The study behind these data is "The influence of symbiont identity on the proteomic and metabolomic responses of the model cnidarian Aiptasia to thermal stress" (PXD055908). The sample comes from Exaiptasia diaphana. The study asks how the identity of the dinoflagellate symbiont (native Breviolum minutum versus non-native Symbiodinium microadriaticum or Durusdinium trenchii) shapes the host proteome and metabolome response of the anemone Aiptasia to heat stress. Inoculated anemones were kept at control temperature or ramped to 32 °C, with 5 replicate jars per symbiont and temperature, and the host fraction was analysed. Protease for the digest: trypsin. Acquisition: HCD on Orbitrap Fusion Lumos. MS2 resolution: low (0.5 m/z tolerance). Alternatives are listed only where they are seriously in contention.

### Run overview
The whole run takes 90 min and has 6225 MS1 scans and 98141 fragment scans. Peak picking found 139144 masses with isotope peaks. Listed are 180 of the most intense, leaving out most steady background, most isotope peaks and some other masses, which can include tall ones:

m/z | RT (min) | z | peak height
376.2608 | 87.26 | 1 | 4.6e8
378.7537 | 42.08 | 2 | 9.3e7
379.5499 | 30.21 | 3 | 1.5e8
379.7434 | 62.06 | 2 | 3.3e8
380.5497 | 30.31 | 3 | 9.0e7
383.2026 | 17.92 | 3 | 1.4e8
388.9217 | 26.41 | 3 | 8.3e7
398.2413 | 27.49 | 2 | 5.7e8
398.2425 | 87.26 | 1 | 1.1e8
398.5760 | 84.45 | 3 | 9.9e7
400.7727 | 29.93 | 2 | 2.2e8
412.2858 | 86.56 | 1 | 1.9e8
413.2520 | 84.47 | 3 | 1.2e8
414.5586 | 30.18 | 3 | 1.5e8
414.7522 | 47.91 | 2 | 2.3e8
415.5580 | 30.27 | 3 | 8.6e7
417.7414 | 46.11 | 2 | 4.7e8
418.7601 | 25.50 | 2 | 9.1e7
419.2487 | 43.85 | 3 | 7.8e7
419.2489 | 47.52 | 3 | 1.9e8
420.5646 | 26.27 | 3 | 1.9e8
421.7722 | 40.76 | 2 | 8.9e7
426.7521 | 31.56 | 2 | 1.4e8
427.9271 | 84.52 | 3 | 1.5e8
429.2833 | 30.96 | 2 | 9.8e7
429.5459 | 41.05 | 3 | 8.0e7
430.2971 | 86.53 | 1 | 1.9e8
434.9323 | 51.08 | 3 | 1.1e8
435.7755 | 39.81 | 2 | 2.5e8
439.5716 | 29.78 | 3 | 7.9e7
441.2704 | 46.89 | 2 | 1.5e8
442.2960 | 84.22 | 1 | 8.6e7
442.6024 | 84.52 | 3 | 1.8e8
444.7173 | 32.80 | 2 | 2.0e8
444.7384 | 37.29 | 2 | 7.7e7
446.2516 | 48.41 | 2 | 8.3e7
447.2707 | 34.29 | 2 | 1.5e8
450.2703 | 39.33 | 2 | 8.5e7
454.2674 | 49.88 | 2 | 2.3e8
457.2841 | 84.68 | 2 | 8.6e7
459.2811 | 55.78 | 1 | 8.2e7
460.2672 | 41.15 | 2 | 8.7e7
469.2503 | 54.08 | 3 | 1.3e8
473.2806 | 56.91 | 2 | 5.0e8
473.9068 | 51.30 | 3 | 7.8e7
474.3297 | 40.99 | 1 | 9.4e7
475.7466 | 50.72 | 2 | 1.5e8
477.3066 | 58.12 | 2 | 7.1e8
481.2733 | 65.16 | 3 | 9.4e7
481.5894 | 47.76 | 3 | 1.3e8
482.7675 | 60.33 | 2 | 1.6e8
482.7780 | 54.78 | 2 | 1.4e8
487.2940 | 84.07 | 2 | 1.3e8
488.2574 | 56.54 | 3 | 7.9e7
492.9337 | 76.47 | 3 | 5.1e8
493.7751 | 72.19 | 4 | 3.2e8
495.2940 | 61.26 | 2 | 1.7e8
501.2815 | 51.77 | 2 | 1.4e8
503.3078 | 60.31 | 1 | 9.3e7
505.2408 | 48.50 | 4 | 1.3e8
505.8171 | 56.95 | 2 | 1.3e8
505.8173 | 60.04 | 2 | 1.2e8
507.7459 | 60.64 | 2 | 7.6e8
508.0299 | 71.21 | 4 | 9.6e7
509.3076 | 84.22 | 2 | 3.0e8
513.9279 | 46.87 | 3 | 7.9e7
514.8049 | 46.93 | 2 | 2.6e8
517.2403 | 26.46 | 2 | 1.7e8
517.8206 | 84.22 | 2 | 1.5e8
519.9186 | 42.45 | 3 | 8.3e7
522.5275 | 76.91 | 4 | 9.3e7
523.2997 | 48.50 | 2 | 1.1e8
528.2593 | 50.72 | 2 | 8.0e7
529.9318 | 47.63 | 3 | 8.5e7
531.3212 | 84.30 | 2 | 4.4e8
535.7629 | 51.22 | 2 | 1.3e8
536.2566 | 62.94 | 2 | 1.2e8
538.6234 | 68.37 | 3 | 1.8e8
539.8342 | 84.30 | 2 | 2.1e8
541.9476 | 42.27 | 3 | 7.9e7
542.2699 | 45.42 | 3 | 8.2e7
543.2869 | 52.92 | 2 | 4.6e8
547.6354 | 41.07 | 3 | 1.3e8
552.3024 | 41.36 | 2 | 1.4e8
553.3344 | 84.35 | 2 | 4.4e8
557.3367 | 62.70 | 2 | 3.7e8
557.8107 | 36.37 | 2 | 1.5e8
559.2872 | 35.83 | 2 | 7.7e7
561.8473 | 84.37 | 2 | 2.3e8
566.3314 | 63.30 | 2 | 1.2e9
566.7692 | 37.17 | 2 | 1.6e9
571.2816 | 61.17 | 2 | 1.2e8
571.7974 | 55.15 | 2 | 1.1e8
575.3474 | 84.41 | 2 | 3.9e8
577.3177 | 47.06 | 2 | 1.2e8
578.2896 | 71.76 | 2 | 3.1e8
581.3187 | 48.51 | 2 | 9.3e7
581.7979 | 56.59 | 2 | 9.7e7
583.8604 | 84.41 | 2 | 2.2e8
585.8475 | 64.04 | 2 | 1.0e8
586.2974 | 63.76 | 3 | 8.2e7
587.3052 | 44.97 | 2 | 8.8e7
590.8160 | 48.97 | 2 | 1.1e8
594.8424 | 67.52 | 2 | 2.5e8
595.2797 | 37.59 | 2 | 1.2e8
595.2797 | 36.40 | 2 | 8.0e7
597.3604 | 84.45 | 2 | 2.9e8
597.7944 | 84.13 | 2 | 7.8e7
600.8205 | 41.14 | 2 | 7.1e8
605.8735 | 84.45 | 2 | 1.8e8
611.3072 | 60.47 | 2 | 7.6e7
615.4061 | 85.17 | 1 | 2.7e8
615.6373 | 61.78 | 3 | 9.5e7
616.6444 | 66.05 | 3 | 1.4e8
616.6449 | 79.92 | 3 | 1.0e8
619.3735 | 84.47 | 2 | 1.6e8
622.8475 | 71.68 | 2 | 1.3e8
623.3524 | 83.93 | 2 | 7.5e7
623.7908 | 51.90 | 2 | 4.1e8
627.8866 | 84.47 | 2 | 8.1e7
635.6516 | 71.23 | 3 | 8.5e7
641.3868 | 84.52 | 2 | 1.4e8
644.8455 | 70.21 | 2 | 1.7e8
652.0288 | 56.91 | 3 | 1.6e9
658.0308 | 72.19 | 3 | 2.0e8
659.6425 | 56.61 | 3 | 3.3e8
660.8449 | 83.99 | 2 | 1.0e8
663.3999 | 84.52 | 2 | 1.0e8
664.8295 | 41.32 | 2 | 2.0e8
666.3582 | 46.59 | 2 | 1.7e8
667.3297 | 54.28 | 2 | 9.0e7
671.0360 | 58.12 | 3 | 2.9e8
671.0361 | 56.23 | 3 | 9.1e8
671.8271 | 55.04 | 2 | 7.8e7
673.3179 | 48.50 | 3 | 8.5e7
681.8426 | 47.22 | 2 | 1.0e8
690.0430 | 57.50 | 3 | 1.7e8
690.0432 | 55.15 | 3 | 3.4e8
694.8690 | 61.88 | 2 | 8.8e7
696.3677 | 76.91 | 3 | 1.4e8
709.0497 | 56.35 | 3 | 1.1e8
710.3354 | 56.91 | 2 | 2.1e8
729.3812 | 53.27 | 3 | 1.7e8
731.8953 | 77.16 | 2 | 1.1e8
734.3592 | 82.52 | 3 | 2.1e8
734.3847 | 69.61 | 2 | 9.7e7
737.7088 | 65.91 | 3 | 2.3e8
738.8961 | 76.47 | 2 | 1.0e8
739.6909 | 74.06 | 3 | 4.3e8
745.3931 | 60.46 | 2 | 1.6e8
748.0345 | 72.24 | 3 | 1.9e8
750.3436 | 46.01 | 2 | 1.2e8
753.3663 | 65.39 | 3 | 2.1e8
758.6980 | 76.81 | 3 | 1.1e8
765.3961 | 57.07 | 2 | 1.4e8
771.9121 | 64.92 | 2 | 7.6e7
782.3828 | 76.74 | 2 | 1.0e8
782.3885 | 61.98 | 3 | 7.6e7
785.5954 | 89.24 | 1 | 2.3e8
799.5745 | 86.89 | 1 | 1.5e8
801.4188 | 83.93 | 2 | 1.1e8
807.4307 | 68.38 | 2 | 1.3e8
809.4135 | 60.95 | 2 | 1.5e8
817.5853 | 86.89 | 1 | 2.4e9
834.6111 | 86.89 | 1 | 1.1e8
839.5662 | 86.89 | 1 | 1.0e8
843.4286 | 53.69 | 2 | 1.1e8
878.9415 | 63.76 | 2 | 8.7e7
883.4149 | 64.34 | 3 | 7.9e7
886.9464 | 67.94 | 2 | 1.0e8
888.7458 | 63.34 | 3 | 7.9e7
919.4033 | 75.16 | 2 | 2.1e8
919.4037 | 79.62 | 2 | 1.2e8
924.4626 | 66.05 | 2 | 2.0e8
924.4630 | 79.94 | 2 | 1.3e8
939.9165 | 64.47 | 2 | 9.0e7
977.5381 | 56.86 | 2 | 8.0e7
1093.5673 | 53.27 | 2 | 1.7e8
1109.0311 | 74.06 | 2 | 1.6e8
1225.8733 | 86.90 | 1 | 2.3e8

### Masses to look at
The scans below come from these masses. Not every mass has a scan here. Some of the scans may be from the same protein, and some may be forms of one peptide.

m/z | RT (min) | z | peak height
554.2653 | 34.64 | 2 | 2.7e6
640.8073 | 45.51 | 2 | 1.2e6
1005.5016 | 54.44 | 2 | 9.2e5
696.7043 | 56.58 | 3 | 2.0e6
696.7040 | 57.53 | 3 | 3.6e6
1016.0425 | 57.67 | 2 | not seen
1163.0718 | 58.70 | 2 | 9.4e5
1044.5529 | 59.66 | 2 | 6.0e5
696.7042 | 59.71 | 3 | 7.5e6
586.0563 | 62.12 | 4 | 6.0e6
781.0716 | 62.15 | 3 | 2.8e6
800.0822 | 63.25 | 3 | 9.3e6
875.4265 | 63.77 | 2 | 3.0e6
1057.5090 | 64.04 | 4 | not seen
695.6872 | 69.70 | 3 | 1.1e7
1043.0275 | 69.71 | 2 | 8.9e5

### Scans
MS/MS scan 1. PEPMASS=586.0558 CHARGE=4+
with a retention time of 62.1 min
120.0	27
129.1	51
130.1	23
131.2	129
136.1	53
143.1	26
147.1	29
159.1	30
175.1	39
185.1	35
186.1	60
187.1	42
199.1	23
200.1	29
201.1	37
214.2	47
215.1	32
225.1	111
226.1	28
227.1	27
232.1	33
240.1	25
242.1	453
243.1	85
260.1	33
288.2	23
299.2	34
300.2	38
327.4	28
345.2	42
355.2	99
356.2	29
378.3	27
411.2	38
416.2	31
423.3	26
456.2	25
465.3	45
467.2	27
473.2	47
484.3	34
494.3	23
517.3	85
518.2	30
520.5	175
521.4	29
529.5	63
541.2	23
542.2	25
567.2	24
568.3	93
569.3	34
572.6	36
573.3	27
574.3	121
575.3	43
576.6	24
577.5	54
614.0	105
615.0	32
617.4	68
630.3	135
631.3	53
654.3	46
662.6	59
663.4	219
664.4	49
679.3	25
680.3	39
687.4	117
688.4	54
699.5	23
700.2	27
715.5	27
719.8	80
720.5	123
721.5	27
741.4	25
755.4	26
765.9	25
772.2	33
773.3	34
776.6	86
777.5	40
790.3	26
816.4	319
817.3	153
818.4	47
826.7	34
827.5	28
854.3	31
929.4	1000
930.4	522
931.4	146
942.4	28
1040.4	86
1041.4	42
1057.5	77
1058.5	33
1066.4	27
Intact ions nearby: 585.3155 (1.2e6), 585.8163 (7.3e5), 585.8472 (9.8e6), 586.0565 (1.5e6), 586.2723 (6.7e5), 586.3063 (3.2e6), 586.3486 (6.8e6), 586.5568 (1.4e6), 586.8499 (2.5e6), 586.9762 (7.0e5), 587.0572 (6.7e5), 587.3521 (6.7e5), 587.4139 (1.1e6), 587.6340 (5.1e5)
Assigned peaks:
147.1,y1 +K
423.3,y3 +YL
494.3,y4 +A
355.2,y6^2 +TL
614.0,y10^2
663.4,y11^2 +V
776.6,y13^2 +LL
790.3,b7
242.1,y2-H2O
136.1,immonium Y
Candidates:
#1 QKSDETTLLVC(+57.02)DKDTLAYLK 99%
Protein: PDZ domain-containing protein (A0A913X7D8)

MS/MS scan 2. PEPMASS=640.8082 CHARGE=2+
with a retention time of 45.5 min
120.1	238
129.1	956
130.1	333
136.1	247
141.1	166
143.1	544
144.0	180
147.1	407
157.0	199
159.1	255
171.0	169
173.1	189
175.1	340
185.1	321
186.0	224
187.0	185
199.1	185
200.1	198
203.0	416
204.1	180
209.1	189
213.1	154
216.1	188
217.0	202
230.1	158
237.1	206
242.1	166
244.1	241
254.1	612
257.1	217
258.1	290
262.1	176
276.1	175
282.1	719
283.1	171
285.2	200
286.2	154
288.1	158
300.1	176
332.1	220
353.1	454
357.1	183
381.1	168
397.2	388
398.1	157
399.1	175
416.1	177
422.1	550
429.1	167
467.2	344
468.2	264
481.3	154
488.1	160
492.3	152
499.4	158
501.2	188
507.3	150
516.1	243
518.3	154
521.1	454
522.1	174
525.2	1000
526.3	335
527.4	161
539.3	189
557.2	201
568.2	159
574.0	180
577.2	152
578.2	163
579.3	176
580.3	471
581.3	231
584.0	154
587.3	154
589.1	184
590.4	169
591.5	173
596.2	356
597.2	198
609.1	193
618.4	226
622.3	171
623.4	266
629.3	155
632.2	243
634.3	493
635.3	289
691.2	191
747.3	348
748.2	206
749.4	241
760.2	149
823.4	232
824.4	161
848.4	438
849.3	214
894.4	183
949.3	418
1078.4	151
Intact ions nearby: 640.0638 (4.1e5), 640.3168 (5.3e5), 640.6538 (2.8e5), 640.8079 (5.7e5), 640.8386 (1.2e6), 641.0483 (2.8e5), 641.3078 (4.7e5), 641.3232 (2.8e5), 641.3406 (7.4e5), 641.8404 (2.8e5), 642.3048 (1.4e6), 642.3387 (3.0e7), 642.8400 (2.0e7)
Assigned peaks:
147.1,y1 +K
262.1,y2 +D
422.1,y3 +C(+57.02)
521.1,y4 +V
634.3,y5 +L
747.3,y6 +L
848.4,y7 +T
949.3,y8 +T
1078.4,y9 +E
203.0,b2 +SD
332.1,b3 +E
760.2,b7
129.1,y1-H2O
185.1,b2-H2O
516.1,b5-H2O
175.1,a2
522.1,y4 13C
748.2,y6 13C
849.3,y7 13C
Candidates:
#1 SDETTLLVC(+57.02)DK 99%
Protein: PDZ domain-containing protein (A0A913X7D8)

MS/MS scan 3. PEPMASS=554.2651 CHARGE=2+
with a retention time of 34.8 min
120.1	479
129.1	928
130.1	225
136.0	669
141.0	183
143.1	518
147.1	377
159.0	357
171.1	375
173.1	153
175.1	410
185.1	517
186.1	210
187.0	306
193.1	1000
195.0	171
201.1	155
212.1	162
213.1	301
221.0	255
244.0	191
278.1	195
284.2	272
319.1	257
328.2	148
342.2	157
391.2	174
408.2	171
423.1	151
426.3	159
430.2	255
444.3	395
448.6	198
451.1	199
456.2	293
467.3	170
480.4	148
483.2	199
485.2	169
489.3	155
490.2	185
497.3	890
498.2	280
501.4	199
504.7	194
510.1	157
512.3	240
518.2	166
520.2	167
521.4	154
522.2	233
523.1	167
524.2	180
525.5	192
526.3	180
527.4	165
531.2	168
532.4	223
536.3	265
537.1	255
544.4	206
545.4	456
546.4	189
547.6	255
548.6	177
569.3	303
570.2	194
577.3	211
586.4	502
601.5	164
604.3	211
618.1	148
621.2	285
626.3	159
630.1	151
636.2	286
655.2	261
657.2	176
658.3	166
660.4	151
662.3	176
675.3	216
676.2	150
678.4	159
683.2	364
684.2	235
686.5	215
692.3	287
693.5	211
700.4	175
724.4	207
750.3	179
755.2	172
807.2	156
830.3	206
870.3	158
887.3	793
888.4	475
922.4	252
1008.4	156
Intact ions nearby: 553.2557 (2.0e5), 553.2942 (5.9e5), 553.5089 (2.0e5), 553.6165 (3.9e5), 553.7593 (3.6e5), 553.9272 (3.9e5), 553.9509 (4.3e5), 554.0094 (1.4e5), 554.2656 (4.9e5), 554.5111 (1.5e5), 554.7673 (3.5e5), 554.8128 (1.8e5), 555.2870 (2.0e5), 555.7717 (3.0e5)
Assigned peaks:
147.1,y1 +K
319.1,y3 +GD
456.2,y4 +H
569.3,y5 +L
683.2,y6 +N
830.3,y7 +F
887.3,y8 +G
444.3,y8^2
221.0,b2 +GY
278.1,b3 +G
129.1,y1-H2O
522.2,b5-NH3
193.1,a2
545.4,parent-H2O^2
120.1,immonium F
136.0,immonium Y
888.4,y8 13C
Candidates:
#1 GYGFNLHGDK 99%
Protein: PDZ domain-containing protein (A0A913X7D8)

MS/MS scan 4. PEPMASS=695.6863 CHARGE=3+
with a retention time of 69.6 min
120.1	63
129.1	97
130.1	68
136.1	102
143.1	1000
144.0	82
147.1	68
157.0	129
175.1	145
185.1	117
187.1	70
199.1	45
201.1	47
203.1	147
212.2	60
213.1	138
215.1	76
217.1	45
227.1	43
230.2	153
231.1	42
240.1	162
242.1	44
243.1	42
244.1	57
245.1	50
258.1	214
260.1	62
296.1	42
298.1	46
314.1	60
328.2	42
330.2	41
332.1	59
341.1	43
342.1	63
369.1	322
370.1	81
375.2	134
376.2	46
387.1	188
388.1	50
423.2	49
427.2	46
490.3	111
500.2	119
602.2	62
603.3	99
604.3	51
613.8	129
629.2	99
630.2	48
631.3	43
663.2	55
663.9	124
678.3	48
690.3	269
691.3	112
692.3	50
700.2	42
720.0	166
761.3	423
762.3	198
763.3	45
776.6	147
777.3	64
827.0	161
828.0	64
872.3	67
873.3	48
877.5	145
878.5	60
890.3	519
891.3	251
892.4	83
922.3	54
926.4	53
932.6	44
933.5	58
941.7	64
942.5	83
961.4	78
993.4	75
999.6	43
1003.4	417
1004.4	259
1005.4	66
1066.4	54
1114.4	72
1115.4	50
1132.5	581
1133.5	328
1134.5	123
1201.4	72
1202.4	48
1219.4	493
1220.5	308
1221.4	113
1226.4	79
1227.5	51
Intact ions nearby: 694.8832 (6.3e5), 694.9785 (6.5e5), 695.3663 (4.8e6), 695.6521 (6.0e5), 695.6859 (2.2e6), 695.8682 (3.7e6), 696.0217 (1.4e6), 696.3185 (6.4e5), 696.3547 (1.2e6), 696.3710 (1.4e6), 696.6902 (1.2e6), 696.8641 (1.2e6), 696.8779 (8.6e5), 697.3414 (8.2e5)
Relative to scan 1, this peptide measures about 256.16 Da lighter. Recurring here: that scan's y1, y3, y10^2 and y13^2.
Assigned peaks:
147.1,y1 +K
260.1,y2 +L
423.2,y3 +Y
613.8,y10^2
720.0,y12^2 +LV
776.6,y13^2 +L
827.0,y14^2 +T
877.5,y15^2 +T
999.6,y17^2 +DE
203.1,b2 +SD
332.1,b3 +E
129.1,y1-H2O
185.1,b2-H2O
314.1,b3-H2O
629.2,b6-H2O
175.1,a2
136.1,immonium Y
630.2,b6-H2O 13C
Candidates:
#1 SDETTLLVC(+57.02)DKDTLAYLK 99%
Protein: PDZ domain-containing protein (A0A913X7D8)

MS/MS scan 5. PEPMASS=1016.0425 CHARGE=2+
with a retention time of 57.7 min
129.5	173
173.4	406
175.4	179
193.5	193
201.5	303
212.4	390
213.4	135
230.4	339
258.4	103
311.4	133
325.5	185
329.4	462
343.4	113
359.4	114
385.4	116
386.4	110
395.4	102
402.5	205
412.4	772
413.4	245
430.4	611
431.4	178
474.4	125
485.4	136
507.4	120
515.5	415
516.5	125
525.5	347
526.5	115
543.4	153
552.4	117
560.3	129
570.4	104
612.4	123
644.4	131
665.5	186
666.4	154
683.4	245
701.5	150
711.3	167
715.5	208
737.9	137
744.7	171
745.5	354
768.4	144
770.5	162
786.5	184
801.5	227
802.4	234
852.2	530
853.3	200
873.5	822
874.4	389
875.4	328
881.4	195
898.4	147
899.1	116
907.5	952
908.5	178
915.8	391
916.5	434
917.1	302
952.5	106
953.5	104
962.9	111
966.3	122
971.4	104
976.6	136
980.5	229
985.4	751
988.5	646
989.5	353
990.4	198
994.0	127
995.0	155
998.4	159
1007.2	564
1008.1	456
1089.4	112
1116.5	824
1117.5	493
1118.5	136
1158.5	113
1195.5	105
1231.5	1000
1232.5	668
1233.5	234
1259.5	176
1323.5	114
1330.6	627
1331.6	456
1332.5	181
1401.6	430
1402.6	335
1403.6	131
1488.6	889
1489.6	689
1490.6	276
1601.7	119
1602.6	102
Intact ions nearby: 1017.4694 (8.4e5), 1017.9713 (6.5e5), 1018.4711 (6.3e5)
Assigned peaks:
515.5,y5
644.4,y6 +E
715.5,y7 +A
786.5,y8 +A
873.5,y9 +S
988.5,y10 +D
1116.5,y11 +K
1231.5,y12 +D
1330.6,y13 +V
1401.6,y14 +A
1488.6,y15 +S
1601.7,y16 +I
801.5,y16^2
852.2,y17^2 +T
916.5,y18^2 +Q
430.4,b4
543.4,b5 +I
1158.5,b11
768.4,y8-H2O
971.4,y10-NH3
612.4,b6-H2O
683.4,b7-H2O
898.4,b9-NH3
701.5,b7 or y14^2
1007.2,parent-H2O^2
431.4,b4 13C
516.5,y5 13C
874.4,y9 13C
989.5,y10 13C
1117.5,y11 13C
1232.5,y12 13C
1331.6,y13 13C
1402.6,y14 13C
1489.6,y15 13C
1602.6,y16 13C
Candidates:
#1 TVQTISAVDKDSAAELGGLR 99%
Protein: PDZ domain-containing protein (A0A913X7D8)

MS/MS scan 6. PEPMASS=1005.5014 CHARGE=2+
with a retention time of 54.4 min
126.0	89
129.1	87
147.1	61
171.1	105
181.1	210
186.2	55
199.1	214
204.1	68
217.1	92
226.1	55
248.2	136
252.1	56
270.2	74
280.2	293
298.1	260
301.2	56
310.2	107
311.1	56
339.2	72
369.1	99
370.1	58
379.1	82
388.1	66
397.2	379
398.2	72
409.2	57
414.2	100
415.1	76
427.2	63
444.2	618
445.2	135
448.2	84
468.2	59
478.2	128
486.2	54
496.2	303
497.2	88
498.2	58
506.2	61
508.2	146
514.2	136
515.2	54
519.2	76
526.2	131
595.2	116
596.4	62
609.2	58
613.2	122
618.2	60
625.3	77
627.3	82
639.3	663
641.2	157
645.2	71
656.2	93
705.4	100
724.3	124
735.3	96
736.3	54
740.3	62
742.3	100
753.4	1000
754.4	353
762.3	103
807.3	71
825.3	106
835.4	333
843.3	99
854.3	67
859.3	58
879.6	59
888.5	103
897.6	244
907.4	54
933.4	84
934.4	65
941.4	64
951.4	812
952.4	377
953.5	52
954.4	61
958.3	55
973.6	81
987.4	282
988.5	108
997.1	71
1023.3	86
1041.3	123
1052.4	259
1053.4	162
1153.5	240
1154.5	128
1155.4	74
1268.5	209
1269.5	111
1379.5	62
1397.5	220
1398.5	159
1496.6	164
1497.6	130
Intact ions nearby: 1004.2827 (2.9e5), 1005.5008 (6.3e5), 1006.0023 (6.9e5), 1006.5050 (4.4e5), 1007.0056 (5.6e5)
Assigned peaks:
147.1,y1 +K
248.2,y2 +T
444.2,y4 +PV
656.2,y6 +PD
753.4,y7 +P
854.3,y8 +T
951.4,y9 +P
1052.4,y10 +T
1153.5,y11 +T
1268.5,y12 +D
1397.5,y13 +E
1496.6,y14 +V
897.6,y17^2 +PTV
217.1,b2 +SE
514.2,b5 +PTV
613.2,b6 +V
742.3,b7 +E
958.3,b9 +DT
427.2,y4-NH3
735.3,y7-H2O
933.4,y9-H2O
1379.5,y13-H2O
888.5,y17-H2O^2
397.2,b4-H2O
496.2,b5-H2O
595.2,b6-H2O
724.3,b7-H2O
1041.3,b10-H2O
486.2,a5
398.2,b4-H2O 13C
445.2,y4 13C
497.2,b5-H2O 13C
515.2,b5 13C
754.4,y7 13C
952.4,y9 13C
1053.4,y10 13C
1154.5,y11 13C
1269.5,y12 13C
1398.5,y13 13C
1497.6,y14 13C
Candidates:
#1 SEPTVVEDTTPTPPDPVTK 99%
Protein: PDZ domain-containing protein (A0A913X7D8)

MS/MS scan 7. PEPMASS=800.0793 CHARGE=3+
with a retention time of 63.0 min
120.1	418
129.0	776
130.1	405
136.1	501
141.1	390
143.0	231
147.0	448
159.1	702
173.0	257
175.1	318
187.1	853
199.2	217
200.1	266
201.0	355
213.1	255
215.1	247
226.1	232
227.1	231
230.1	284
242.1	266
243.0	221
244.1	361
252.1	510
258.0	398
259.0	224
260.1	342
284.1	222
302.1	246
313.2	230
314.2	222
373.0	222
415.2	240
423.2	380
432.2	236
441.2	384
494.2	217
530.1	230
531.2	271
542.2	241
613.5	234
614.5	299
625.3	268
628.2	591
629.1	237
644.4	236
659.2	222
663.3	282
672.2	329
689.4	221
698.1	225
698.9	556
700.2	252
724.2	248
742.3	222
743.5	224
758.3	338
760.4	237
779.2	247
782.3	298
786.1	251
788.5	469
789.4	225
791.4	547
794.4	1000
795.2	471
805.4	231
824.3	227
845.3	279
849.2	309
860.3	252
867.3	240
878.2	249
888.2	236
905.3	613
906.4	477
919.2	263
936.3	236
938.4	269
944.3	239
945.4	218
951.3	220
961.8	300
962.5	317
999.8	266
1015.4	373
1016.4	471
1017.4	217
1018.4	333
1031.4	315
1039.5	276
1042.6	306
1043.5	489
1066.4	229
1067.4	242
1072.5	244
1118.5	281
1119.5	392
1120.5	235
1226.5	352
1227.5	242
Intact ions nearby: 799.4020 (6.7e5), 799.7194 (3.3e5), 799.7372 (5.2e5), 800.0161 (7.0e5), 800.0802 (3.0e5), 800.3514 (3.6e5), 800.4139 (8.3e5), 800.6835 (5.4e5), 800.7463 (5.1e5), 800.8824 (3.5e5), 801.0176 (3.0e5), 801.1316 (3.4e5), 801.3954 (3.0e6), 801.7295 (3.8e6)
Against scan 1, the neutral mass is about 57.02 Da heavier. The peaks in common include scan 1's y1, y3, y4 and y11^2.
Assigned peaks:
147.0,y1 +K
260.1,y2 +L
423.2,y3 +Y
494.2,y4 +A
1066.4,y9
1226.5,y10 +C(+57.02)
663.3,y11^2 +V
999.8,y17^2
1043.5,y18^2 +S
788.5,b13^2
129.0,y1-H2O
805.4,y7-H2O
794.4,parent-H2O^3
136.1,immonium Y
1227.5,y10 13C
Candidates:
#1 (+57.02)-QKSDETTLLVC(+57.02)DKDTLAYLK 65%
#2 anything else 35%
Protein: PDZ domain-containing protein (A0A913X7D8), if the peptide is right

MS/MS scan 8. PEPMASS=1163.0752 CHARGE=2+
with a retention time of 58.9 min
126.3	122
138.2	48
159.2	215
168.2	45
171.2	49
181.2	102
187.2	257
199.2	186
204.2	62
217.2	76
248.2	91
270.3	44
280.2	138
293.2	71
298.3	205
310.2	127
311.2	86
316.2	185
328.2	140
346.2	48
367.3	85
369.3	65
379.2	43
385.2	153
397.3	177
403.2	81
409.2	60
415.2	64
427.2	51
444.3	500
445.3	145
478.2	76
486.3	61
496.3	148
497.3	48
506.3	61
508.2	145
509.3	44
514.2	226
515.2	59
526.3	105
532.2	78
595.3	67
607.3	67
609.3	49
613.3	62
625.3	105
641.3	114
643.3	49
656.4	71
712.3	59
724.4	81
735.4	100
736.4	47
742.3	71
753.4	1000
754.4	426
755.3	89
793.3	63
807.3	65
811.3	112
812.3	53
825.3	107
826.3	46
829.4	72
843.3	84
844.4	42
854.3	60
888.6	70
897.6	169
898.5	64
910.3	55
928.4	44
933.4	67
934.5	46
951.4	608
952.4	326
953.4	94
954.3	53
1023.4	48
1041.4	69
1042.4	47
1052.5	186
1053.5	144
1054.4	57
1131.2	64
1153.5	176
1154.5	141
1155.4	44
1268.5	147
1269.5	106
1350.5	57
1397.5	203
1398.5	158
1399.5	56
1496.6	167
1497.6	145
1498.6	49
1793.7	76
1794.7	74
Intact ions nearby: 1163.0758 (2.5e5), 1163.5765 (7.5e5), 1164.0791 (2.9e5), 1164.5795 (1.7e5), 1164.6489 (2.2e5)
Relative to scan 6, this peptide measures about 315.15 Da heavier. Shared peaks include scan 6's y8, y9, y10, y11, y12, y13, y14 and y17^2. Moved by the same mass: scan 6's b2 to 532.2 (b5 here), b5 to 829.4 (b8 here), b6 to 928.4 (b9 here).
Assigned peaks:
248.2,y2 +TK
444.3,y4 +PV
656.4,y6 +PD
753.4,y7 +P
854.3,y8 +T
951.4,y9 +P
1052.5,y10 +T
1153.5,y11 +T
1268.5,y12 +D
1397.5,y13 +E
1496.6,y14 +V
1793.7,y17 +PTV
897.6,y17^2
187.2,b2 +SV
316.2,b3 +E
403.2,b4 +S
532.2,b5 +E
829.4,b8 +PTV
928.4,b9 +V
427.2,y4-NH3
735.4,y7-H2O
933.4,y9-H2O
385.2,b4-H2O
514.2,b5-H2O
712.3,b7-H2O
811.3,b8-H2O
910.3,b9-H2O
159.2,a2
445.3,y4 13C
515.2,b5-H2O 13C
754.4,y7 13C
812.3,b8-H2O 13C
952.4,y9 13C
1053.5,y10 13C
1154.5,y11 13C
1269.5,y12 13C
1398.5,y13 13C
1497.6,y14 13C
1794.7,y17 13C
Candidates:
#1 SVESEPTVVEDTTPTPPDPVTK 99%
Protein: PDZ domain-containing protein (A0A913X7D8)

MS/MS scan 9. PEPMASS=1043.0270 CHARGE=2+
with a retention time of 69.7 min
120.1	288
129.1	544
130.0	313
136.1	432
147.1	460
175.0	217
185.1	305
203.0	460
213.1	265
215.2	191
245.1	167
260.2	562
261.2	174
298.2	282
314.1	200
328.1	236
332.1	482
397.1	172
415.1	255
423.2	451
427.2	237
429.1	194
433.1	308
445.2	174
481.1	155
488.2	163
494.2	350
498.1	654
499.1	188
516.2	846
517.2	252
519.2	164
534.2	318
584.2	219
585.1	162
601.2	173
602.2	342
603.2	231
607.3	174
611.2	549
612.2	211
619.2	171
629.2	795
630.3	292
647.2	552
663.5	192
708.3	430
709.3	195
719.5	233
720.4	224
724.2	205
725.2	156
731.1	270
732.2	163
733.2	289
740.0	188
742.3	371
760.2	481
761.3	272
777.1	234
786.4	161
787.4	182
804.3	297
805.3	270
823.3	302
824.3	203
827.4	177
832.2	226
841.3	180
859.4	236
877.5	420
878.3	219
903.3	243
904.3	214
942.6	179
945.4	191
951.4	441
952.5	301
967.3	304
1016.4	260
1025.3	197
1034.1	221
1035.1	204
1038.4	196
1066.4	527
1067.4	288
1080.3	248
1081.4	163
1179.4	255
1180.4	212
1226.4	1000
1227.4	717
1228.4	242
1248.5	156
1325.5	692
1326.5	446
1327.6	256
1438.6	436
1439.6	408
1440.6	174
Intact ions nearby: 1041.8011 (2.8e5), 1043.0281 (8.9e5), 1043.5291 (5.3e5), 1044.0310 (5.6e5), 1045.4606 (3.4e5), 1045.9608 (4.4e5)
The same neutral mass as scan 4, in a different charge state and at about the same time. The peaks in common include that scan's b2, b3, y1, y2, y3 and y15^2.
Assigned peaks:
147.1,y1 +K
260.2,y2 +L
423.2,y3 +Y
494.2,y4 +A
607.3,y5 +L
708.3,y6 +T
823.3,y7 +D
951.4,y8 +K
1066.4,y9 +D
1226.4,y10 +C(+57.02)
1325.5,y11 +V
663.5,y11^2
1438.6,y12 +L
877.5,y15^2 +TTL
203.0,b2 +SD
332.1,b3 +E
433.1,b4 +T
534.2,b5 +T
647.2,b6 +L
760.2,b7 +L
859.4,b8 +V
129.1,y1-H2O
314.1,b3-H2O
415.1,b4-H2O
516.2,b5-H2O
629.2,b6-H2O
742.3,b7-H2O
841.3,b8-H2O
175.0,a2
619.2,a6
1034.1,parent-H2O^2
136.1,immonium Y
517.2,b5-H2O 13C
630.3,b6-H2O 13C
709.3,y6 13C
761.3,b7 13C
824.3,y7 13C
952.5,y8 13C
1067.4,y9 13C
1227.4,y10 13C
1326.5,y11 13C
1439.6,y12 13C
Candidates:
#1 SDETTLLVC(+57.02)DKDTLAYLK 99%
Protein: PDZ domain-containing protein (A0A913X7D8)

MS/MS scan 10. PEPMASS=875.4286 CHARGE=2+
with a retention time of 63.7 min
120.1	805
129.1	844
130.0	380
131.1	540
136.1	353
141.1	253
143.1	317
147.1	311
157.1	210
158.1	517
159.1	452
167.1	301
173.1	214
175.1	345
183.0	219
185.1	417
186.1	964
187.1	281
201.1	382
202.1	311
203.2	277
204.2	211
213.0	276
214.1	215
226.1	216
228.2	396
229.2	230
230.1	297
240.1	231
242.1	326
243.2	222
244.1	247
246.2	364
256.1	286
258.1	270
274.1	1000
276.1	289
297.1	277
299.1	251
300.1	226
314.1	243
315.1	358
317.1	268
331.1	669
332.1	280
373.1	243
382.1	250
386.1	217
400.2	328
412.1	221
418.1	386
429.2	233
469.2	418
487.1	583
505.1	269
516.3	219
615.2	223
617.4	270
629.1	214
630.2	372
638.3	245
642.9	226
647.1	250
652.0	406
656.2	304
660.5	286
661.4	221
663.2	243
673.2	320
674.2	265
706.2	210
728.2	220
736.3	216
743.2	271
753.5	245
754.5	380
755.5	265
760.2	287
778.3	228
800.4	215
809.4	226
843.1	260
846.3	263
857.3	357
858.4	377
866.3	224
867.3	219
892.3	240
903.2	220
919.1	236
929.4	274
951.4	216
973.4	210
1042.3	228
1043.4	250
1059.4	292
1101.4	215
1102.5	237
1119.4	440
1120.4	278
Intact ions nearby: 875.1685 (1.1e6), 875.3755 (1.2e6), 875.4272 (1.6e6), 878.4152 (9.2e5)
Assigned peaks:
317.1,y3 +NAL
858.4,y8
274.1,b2 +(+57.02)-TD
331.1,b3 +G
418.1,b4 +S
505.1,b5 +S
778.3,b7 +WS
892.3,b8 +N
1119.4,b10 +KV
185.1,y2-H2O
299.1,y3-H2O
256.1,b2-H2O
400.2,b4-H2O
487.1,b5-H2O
673.2,b6-H2O
760.2,b7-H2O
1101.4,b10-H2O
1102.5,b10-NH3
131.1,a1
246.2,a2
663.2,a6
866.3,parent-H2O^2
1120.4,b10 13C
Candidates:
#1 (+57.02)-TDGSSWSNKVNSINAL 75%
#2 anything else 25%
Protein: PDZ domain-containing protein (A0A913X7D8), if the peptide is right

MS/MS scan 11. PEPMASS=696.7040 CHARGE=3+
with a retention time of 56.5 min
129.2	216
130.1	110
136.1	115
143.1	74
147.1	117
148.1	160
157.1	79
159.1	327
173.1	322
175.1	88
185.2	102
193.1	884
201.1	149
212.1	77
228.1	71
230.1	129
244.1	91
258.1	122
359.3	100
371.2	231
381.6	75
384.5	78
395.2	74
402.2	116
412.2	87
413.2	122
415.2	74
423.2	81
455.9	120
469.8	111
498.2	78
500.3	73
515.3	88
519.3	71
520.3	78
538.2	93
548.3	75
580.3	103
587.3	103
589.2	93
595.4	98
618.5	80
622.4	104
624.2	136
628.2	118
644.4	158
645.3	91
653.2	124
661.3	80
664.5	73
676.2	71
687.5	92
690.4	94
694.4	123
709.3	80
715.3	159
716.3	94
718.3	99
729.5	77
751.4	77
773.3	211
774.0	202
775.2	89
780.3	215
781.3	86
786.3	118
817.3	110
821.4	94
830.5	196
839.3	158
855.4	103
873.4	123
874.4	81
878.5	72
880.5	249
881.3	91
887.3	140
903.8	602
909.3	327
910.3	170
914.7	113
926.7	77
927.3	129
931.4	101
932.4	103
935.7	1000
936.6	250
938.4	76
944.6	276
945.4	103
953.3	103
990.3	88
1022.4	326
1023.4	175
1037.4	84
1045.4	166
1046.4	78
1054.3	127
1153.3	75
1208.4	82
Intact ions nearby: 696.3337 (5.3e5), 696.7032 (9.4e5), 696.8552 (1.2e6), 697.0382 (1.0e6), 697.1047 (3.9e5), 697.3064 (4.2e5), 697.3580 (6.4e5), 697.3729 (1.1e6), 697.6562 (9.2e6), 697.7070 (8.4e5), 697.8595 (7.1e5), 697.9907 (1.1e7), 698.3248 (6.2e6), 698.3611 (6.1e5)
Compared with scan 5, the neutral mass is about 57.02 Da heavier. Recurring here: that scan's y5, y6, y7, y8 and y9. Shifted by that mass, divided by the ion's charge: that scan's y10 to 1045.4, y17^2 to 880.5, y18^2 to 944.6.
Assigned peaks:
175.1,y1 +R
402.2,y4 +GGL
515.3,y5 +L
644.4,y6 +E
715.3,y7 +A
786.3,y8 +A
873.4,y9 +S
1045.4,y10 +D(+57.02)
694.4,y13^2 +VDK
773.3,y15^2 +SA
880.5,y17^2 +TI
944.6,y18^2 +Q
201.1,b2 +TV
687.5,b13^2
157.1,y1-H2O
498.2,y5-NH3
935.7,y18-H2O^2
412.2,b4-H2O
413.2,b4-NH3
173.1,a2
587.3,y11^2 or y17^3
716.3,y7 13C
874.4,y9 13C
1046.4,y10 13C
Candidates:
#1 TVQTISAVDKD(+57.02)SAAELGGLR 70%
#2 anything else 30%
Protein: PDZ domain-containing protein (A0A913X7D8), if the peptide is right

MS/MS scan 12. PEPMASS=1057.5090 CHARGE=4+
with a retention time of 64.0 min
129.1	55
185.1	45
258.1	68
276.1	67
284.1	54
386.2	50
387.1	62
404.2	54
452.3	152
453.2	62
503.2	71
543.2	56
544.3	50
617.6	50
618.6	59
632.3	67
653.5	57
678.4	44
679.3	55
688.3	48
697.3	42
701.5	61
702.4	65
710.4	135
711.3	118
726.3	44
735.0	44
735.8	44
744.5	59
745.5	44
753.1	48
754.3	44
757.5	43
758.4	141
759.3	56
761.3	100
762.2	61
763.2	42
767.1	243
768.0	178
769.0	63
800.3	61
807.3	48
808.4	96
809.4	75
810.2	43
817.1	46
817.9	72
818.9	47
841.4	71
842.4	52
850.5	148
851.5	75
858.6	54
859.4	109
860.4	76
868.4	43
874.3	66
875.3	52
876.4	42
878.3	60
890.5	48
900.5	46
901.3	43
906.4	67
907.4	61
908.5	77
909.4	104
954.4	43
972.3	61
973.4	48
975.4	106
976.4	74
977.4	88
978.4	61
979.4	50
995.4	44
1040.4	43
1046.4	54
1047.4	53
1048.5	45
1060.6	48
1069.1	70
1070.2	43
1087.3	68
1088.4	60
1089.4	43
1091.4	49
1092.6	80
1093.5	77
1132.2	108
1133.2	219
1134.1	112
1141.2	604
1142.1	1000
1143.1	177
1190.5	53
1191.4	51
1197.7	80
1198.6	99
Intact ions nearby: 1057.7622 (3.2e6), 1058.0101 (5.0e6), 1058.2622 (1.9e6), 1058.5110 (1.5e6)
Assigned peaks:
276.1,y2 +EK
404.2,y3 +Q
503.2,y4 +V
632.3,y5 +E
761.3,y6 +E
874.3,y7 +I
975.4,y8 +T
1046.4,y9 +A
1092.6,y20^2
1141.2,y21^2 +P
1197.7,y22^2 +I
543.2,b4
800.3,b6 +PC(+57.02)
972.3,b8 +TA
1087.3,b9 +D
710.4,b12^2 +M(+15.99)AN
767.1,b13^2 +L
1132.2,y21-H2O^2
808.4,b14-H2O^2
762.2,y6 13C
973.4,b8 13C
976.4,y8 13C
1088.4,b9 13C
Candidates:
#1 EQERPC(+57.02)TADM(+15.99)ANLTTVIPPEKPEEVANGSATIEEVQEK 99%
Protein: PDZ domain-containing protein (A0A913X7D8)

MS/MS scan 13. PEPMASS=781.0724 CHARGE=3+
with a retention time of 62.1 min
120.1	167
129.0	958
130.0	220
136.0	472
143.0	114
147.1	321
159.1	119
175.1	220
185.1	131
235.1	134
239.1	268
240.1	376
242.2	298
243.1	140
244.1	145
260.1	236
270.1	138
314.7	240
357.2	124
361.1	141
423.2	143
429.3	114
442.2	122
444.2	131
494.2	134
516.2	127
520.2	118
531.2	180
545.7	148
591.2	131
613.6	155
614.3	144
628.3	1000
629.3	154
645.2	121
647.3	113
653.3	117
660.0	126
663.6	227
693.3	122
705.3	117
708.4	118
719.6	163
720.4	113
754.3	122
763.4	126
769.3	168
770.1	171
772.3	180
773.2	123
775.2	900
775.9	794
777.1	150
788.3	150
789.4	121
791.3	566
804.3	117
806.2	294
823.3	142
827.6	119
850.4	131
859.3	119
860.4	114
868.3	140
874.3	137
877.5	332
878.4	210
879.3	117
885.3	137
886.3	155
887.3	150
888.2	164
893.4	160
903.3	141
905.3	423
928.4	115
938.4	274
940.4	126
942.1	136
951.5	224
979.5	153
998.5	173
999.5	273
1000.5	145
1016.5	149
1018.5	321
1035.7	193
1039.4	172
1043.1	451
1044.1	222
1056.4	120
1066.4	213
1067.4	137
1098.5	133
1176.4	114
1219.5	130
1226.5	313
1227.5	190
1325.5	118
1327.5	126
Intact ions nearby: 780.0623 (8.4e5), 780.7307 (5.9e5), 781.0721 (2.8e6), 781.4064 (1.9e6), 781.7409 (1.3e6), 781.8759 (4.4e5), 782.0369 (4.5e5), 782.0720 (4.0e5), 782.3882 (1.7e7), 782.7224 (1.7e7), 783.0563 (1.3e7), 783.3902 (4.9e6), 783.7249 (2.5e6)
Same neutral mass as scan 1, in a different charge state and at about the same time. Shared peaks include that scan's y1, y3, y4 and y11^2.
Assigned peaks:
147.1,y1 +K
260.1,y2 +L
423.2,y3 +Y
494.2,y4 +A
708.4,y6 +TL
823.3,y7 +D
951.5,y8 +K
1066.4,y9 +D
1226.5,y10 +C(+57.02)
1325.5,y11 +V
663.6,y11^2
877.5,y15^2
942.1,y16^2 +E
628.3,y16^3
1043.1,y18^2 +SD
903.3,b8
1016.5,b9 +L
242.2,y2-H2O
239.1,b2-H2O
240.1,b2-NH3
442.2,b4-NH3
772.3,b7-H2O
885.3,b8-H2O
998.5,b9-H2O
129.0,y1-H2O or b2^2
999.5,y17^2 or b9-NH3
775.2,parent-H2O^3
136.0,immonium Y
1067.4,y9 13C
1227.5,y10 13C
Candidates:
#1 QKSDETTLLVC(+57.02)DKDTLAYLK 99%
Protein: PDZ domain-containing protein (A0A913X7D8)

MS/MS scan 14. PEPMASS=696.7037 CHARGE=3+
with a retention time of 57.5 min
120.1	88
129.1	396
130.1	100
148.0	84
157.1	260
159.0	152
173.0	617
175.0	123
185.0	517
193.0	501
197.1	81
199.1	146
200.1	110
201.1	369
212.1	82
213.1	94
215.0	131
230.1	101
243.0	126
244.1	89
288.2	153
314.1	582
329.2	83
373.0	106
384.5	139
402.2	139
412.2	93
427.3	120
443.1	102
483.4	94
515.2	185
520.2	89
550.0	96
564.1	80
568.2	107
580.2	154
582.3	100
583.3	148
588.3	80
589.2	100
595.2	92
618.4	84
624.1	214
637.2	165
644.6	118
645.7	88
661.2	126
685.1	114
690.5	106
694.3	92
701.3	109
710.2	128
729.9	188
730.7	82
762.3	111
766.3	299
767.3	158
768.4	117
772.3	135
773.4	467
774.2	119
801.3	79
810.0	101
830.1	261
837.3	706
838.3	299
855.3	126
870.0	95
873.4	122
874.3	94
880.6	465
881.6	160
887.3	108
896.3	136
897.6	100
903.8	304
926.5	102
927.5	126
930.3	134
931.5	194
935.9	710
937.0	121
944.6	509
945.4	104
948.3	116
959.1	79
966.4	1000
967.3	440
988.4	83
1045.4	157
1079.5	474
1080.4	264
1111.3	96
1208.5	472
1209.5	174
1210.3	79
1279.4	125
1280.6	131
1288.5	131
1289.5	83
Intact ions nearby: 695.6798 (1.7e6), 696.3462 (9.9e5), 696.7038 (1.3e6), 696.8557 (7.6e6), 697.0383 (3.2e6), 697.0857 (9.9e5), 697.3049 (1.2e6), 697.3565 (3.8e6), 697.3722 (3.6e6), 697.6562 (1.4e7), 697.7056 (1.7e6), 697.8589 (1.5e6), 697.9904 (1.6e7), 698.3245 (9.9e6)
Relative to scan 5, the neutral mass is about 57.02 Da heavier. The peaks in common include scan 5's y5. Moved by the same mass, divided by the ion's charge: scan 5's y7 to 772.3, y9 to 930.3, y10 to 1045.4, y16^2 to 830.1, y17^2 to 880.6.
Assigned peaks:
175.0,y1 +R
288.2,y2 +L
402.2,y4 +GG
515.2,y5 +L
772.3,y7 +AE(+57.02)
930.3,y9 +SA
1045.4,y10 +D
729.9,y14^2
773.4,y15^2 +S
830.1,y16^2 +I
880.6,y17^2 +T
944.6,y18^2 +Q
201.1,b2 +TV
329.2,b3 +Q
157.1,y1-H2O
412.2,b4-H2O
173.0,a2 or y3^2
694.3,y13^2 or b14^2
701.3,y6 or b7
Candidates:
#1 TVQTISAVDKDSAAE(+57.02)LGGLR 60%
#2 TVQTISAVDKD(+57.02)SAAELGGLR 10%
#3 anything else 30%
Protein: PDZ domain-containing protein (A0A913X7D8), if the peptide is right

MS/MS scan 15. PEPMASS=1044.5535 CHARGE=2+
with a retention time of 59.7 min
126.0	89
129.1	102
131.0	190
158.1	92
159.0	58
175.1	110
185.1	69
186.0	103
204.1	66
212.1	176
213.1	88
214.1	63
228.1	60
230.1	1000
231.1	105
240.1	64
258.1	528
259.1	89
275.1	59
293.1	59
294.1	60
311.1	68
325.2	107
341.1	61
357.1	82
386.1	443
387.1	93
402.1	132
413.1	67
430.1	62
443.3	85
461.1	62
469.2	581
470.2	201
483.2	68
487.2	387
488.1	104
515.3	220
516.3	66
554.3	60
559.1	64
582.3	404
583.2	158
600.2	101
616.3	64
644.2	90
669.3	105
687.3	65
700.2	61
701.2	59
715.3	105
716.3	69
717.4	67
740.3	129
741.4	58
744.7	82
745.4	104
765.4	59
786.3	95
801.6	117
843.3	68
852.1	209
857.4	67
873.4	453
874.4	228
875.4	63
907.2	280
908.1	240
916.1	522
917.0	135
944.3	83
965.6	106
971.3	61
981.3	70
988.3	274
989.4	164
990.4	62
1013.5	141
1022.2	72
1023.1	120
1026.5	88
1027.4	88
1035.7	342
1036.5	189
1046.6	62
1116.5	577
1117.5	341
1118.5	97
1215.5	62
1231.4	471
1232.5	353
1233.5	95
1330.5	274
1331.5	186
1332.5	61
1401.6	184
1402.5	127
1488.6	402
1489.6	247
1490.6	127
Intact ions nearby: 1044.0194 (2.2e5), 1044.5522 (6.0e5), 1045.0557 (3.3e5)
Against scan 5, the neutral mass is about 57.02 Da heavier. Shared peaks include scan 5's y11, y12, y13, y14, y15, y16^2, y17^2 and y18^2. Moved by the same mass: scan 5's b4 to 487.2, b5 to 600.2, b11 to 1215.5.
Assigned peaks:
175.1,y1 +R
402.1,y4 +GGL
515.3,y5 +L
644.2,y6 +E
715.3,y7 +A
786.3,y8 +A
873.4,y9 +S
988.3,y10 +D
1116.5,y11 +K
1231.4,y12 +D
616.3,y12^2
1330.5,y13 +V
1401.6,y14 +A
1488.6,y15 +S
744.7,y15^2
801.6,y16^2 +I
852.1,y17^2 +T
916.1,y18^2 +Q
965.6,y19^2 +V
258.1,b2 +(+57.02)-TV
386.1,b3 +Q
487.2,b4 +T
600.2,b5 +I
687.3,b6 +S
857.4,b8 +AV
1215.5,b11 +DKD
158.1,y1-NH3
971.3,y10-NH3
240.1,b2-H2O
469.2,b4-H2O
582.3,b5-H2O
669.3,b6-H2O
740.3,b7-H2O
131.0,a1
230.1,a2
944.3,a9
1035.7,parent-H2O^2
387.1,b3 13C
488.1,b4 13C
516.3,y5 13C
874.4,y9 13C
989.4,y10 13C
1117.5,y11 13C
1232.5,y12 13C
1331.5,y13 13C
1402.5,y14 13C
1489.6,y15 13C
Candidates:
#1 (+57.02)-TVQTISAVDKDSAAELGGLR 90%
Protein: PDZ domain-containing protein (A0A913X7D8)

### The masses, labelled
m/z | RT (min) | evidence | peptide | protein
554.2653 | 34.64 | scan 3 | GYGFNLHGDK | PDZ domain-containing protein (A0A913X7D8)
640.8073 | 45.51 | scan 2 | SDETTLLVC(+57.02)DK | PDZ domain-containing protein (A0A913X7D8)
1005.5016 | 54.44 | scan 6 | SEPTVVEDTTPTPPDPVTK | PDZ domain-containing protein (A0A913X7D8)
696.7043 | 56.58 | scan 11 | TVQTISAVDKD(+57.02)SAAELGGLR (uncertain) | PDZ domain-containing protein (A0A913X7D8), if the peptide is right
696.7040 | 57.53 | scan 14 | TVQTISAVDKDSAAE(+57.02)LGGLR (uncertain) | PDZ domain-containing protein (A0A913X7D8), if the peptide is right
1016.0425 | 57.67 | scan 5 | TVQTISAVDKDSAAELGGLR | PDZ domain-containing protein (A0A913X7D8)
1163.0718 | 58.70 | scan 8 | SVESEPTVVEDTTPTPPDPVTK | PDZ domain-containing protein (A0A913X7D8)
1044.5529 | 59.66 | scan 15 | (+57.02)-TVQTISAVDKDSAAELGGLR | PDZ domain-containing protein (A0A913X7D8)
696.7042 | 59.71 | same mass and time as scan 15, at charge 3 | (+57.02)-TVQTISAVDKDSAAELGGLR | PDZ domain-containing protein (A0A913X7D8)
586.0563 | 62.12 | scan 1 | QKSDETTLLVC(+57.02)DKDTLAYLK | PDZ domain-containing protein (A0A913X7D8)
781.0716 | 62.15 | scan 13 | QKSDETTLLVC(+57.02)DKDTLAYLK | PDZ domain-containing protein (A0A913X7D8)
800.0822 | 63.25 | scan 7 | (+57.02)-QKSDETTLLVC(+57.02)DKDTLAYLK (uncertain) | PDZ domain-containing protein (A0A913X7D8), if the peptide is right
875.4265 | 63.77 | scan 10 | (+57.02)-TDGSSWSNKVNSINAL (uncertain) | PDZ domain-containing protein (A0A913X7D8), if the peptide is right
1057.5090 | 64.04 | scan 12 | EQERPC(+57.02)TADM(+15.99)ANLTTVIPPEKPEEVANGSATIEEVQEK | PDZ domain-containing protein (A0A913X7D8)
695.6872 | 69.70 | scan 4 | SDETTLLVC(+57.02)DKDTLAYLK | PDZ domain-containing protein (A0A913X7D8)
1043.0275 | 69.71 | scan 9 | SDETTLLVC(+57.02)DKDTLAYLK | PDZ domain-containing protein (A0A913X7D8)

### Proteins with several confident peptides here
- Scans 1, 2, 3, 4, 5, 6, 8, 9, 12, 13 and 15: 8 peptides of PDZ domain-containing protein (A0A913X7D8). These scans cover residues 41-50, 53-72 and 99-178 of its 285 residues. Scans 7, 10, 11 and 14 may belong here too.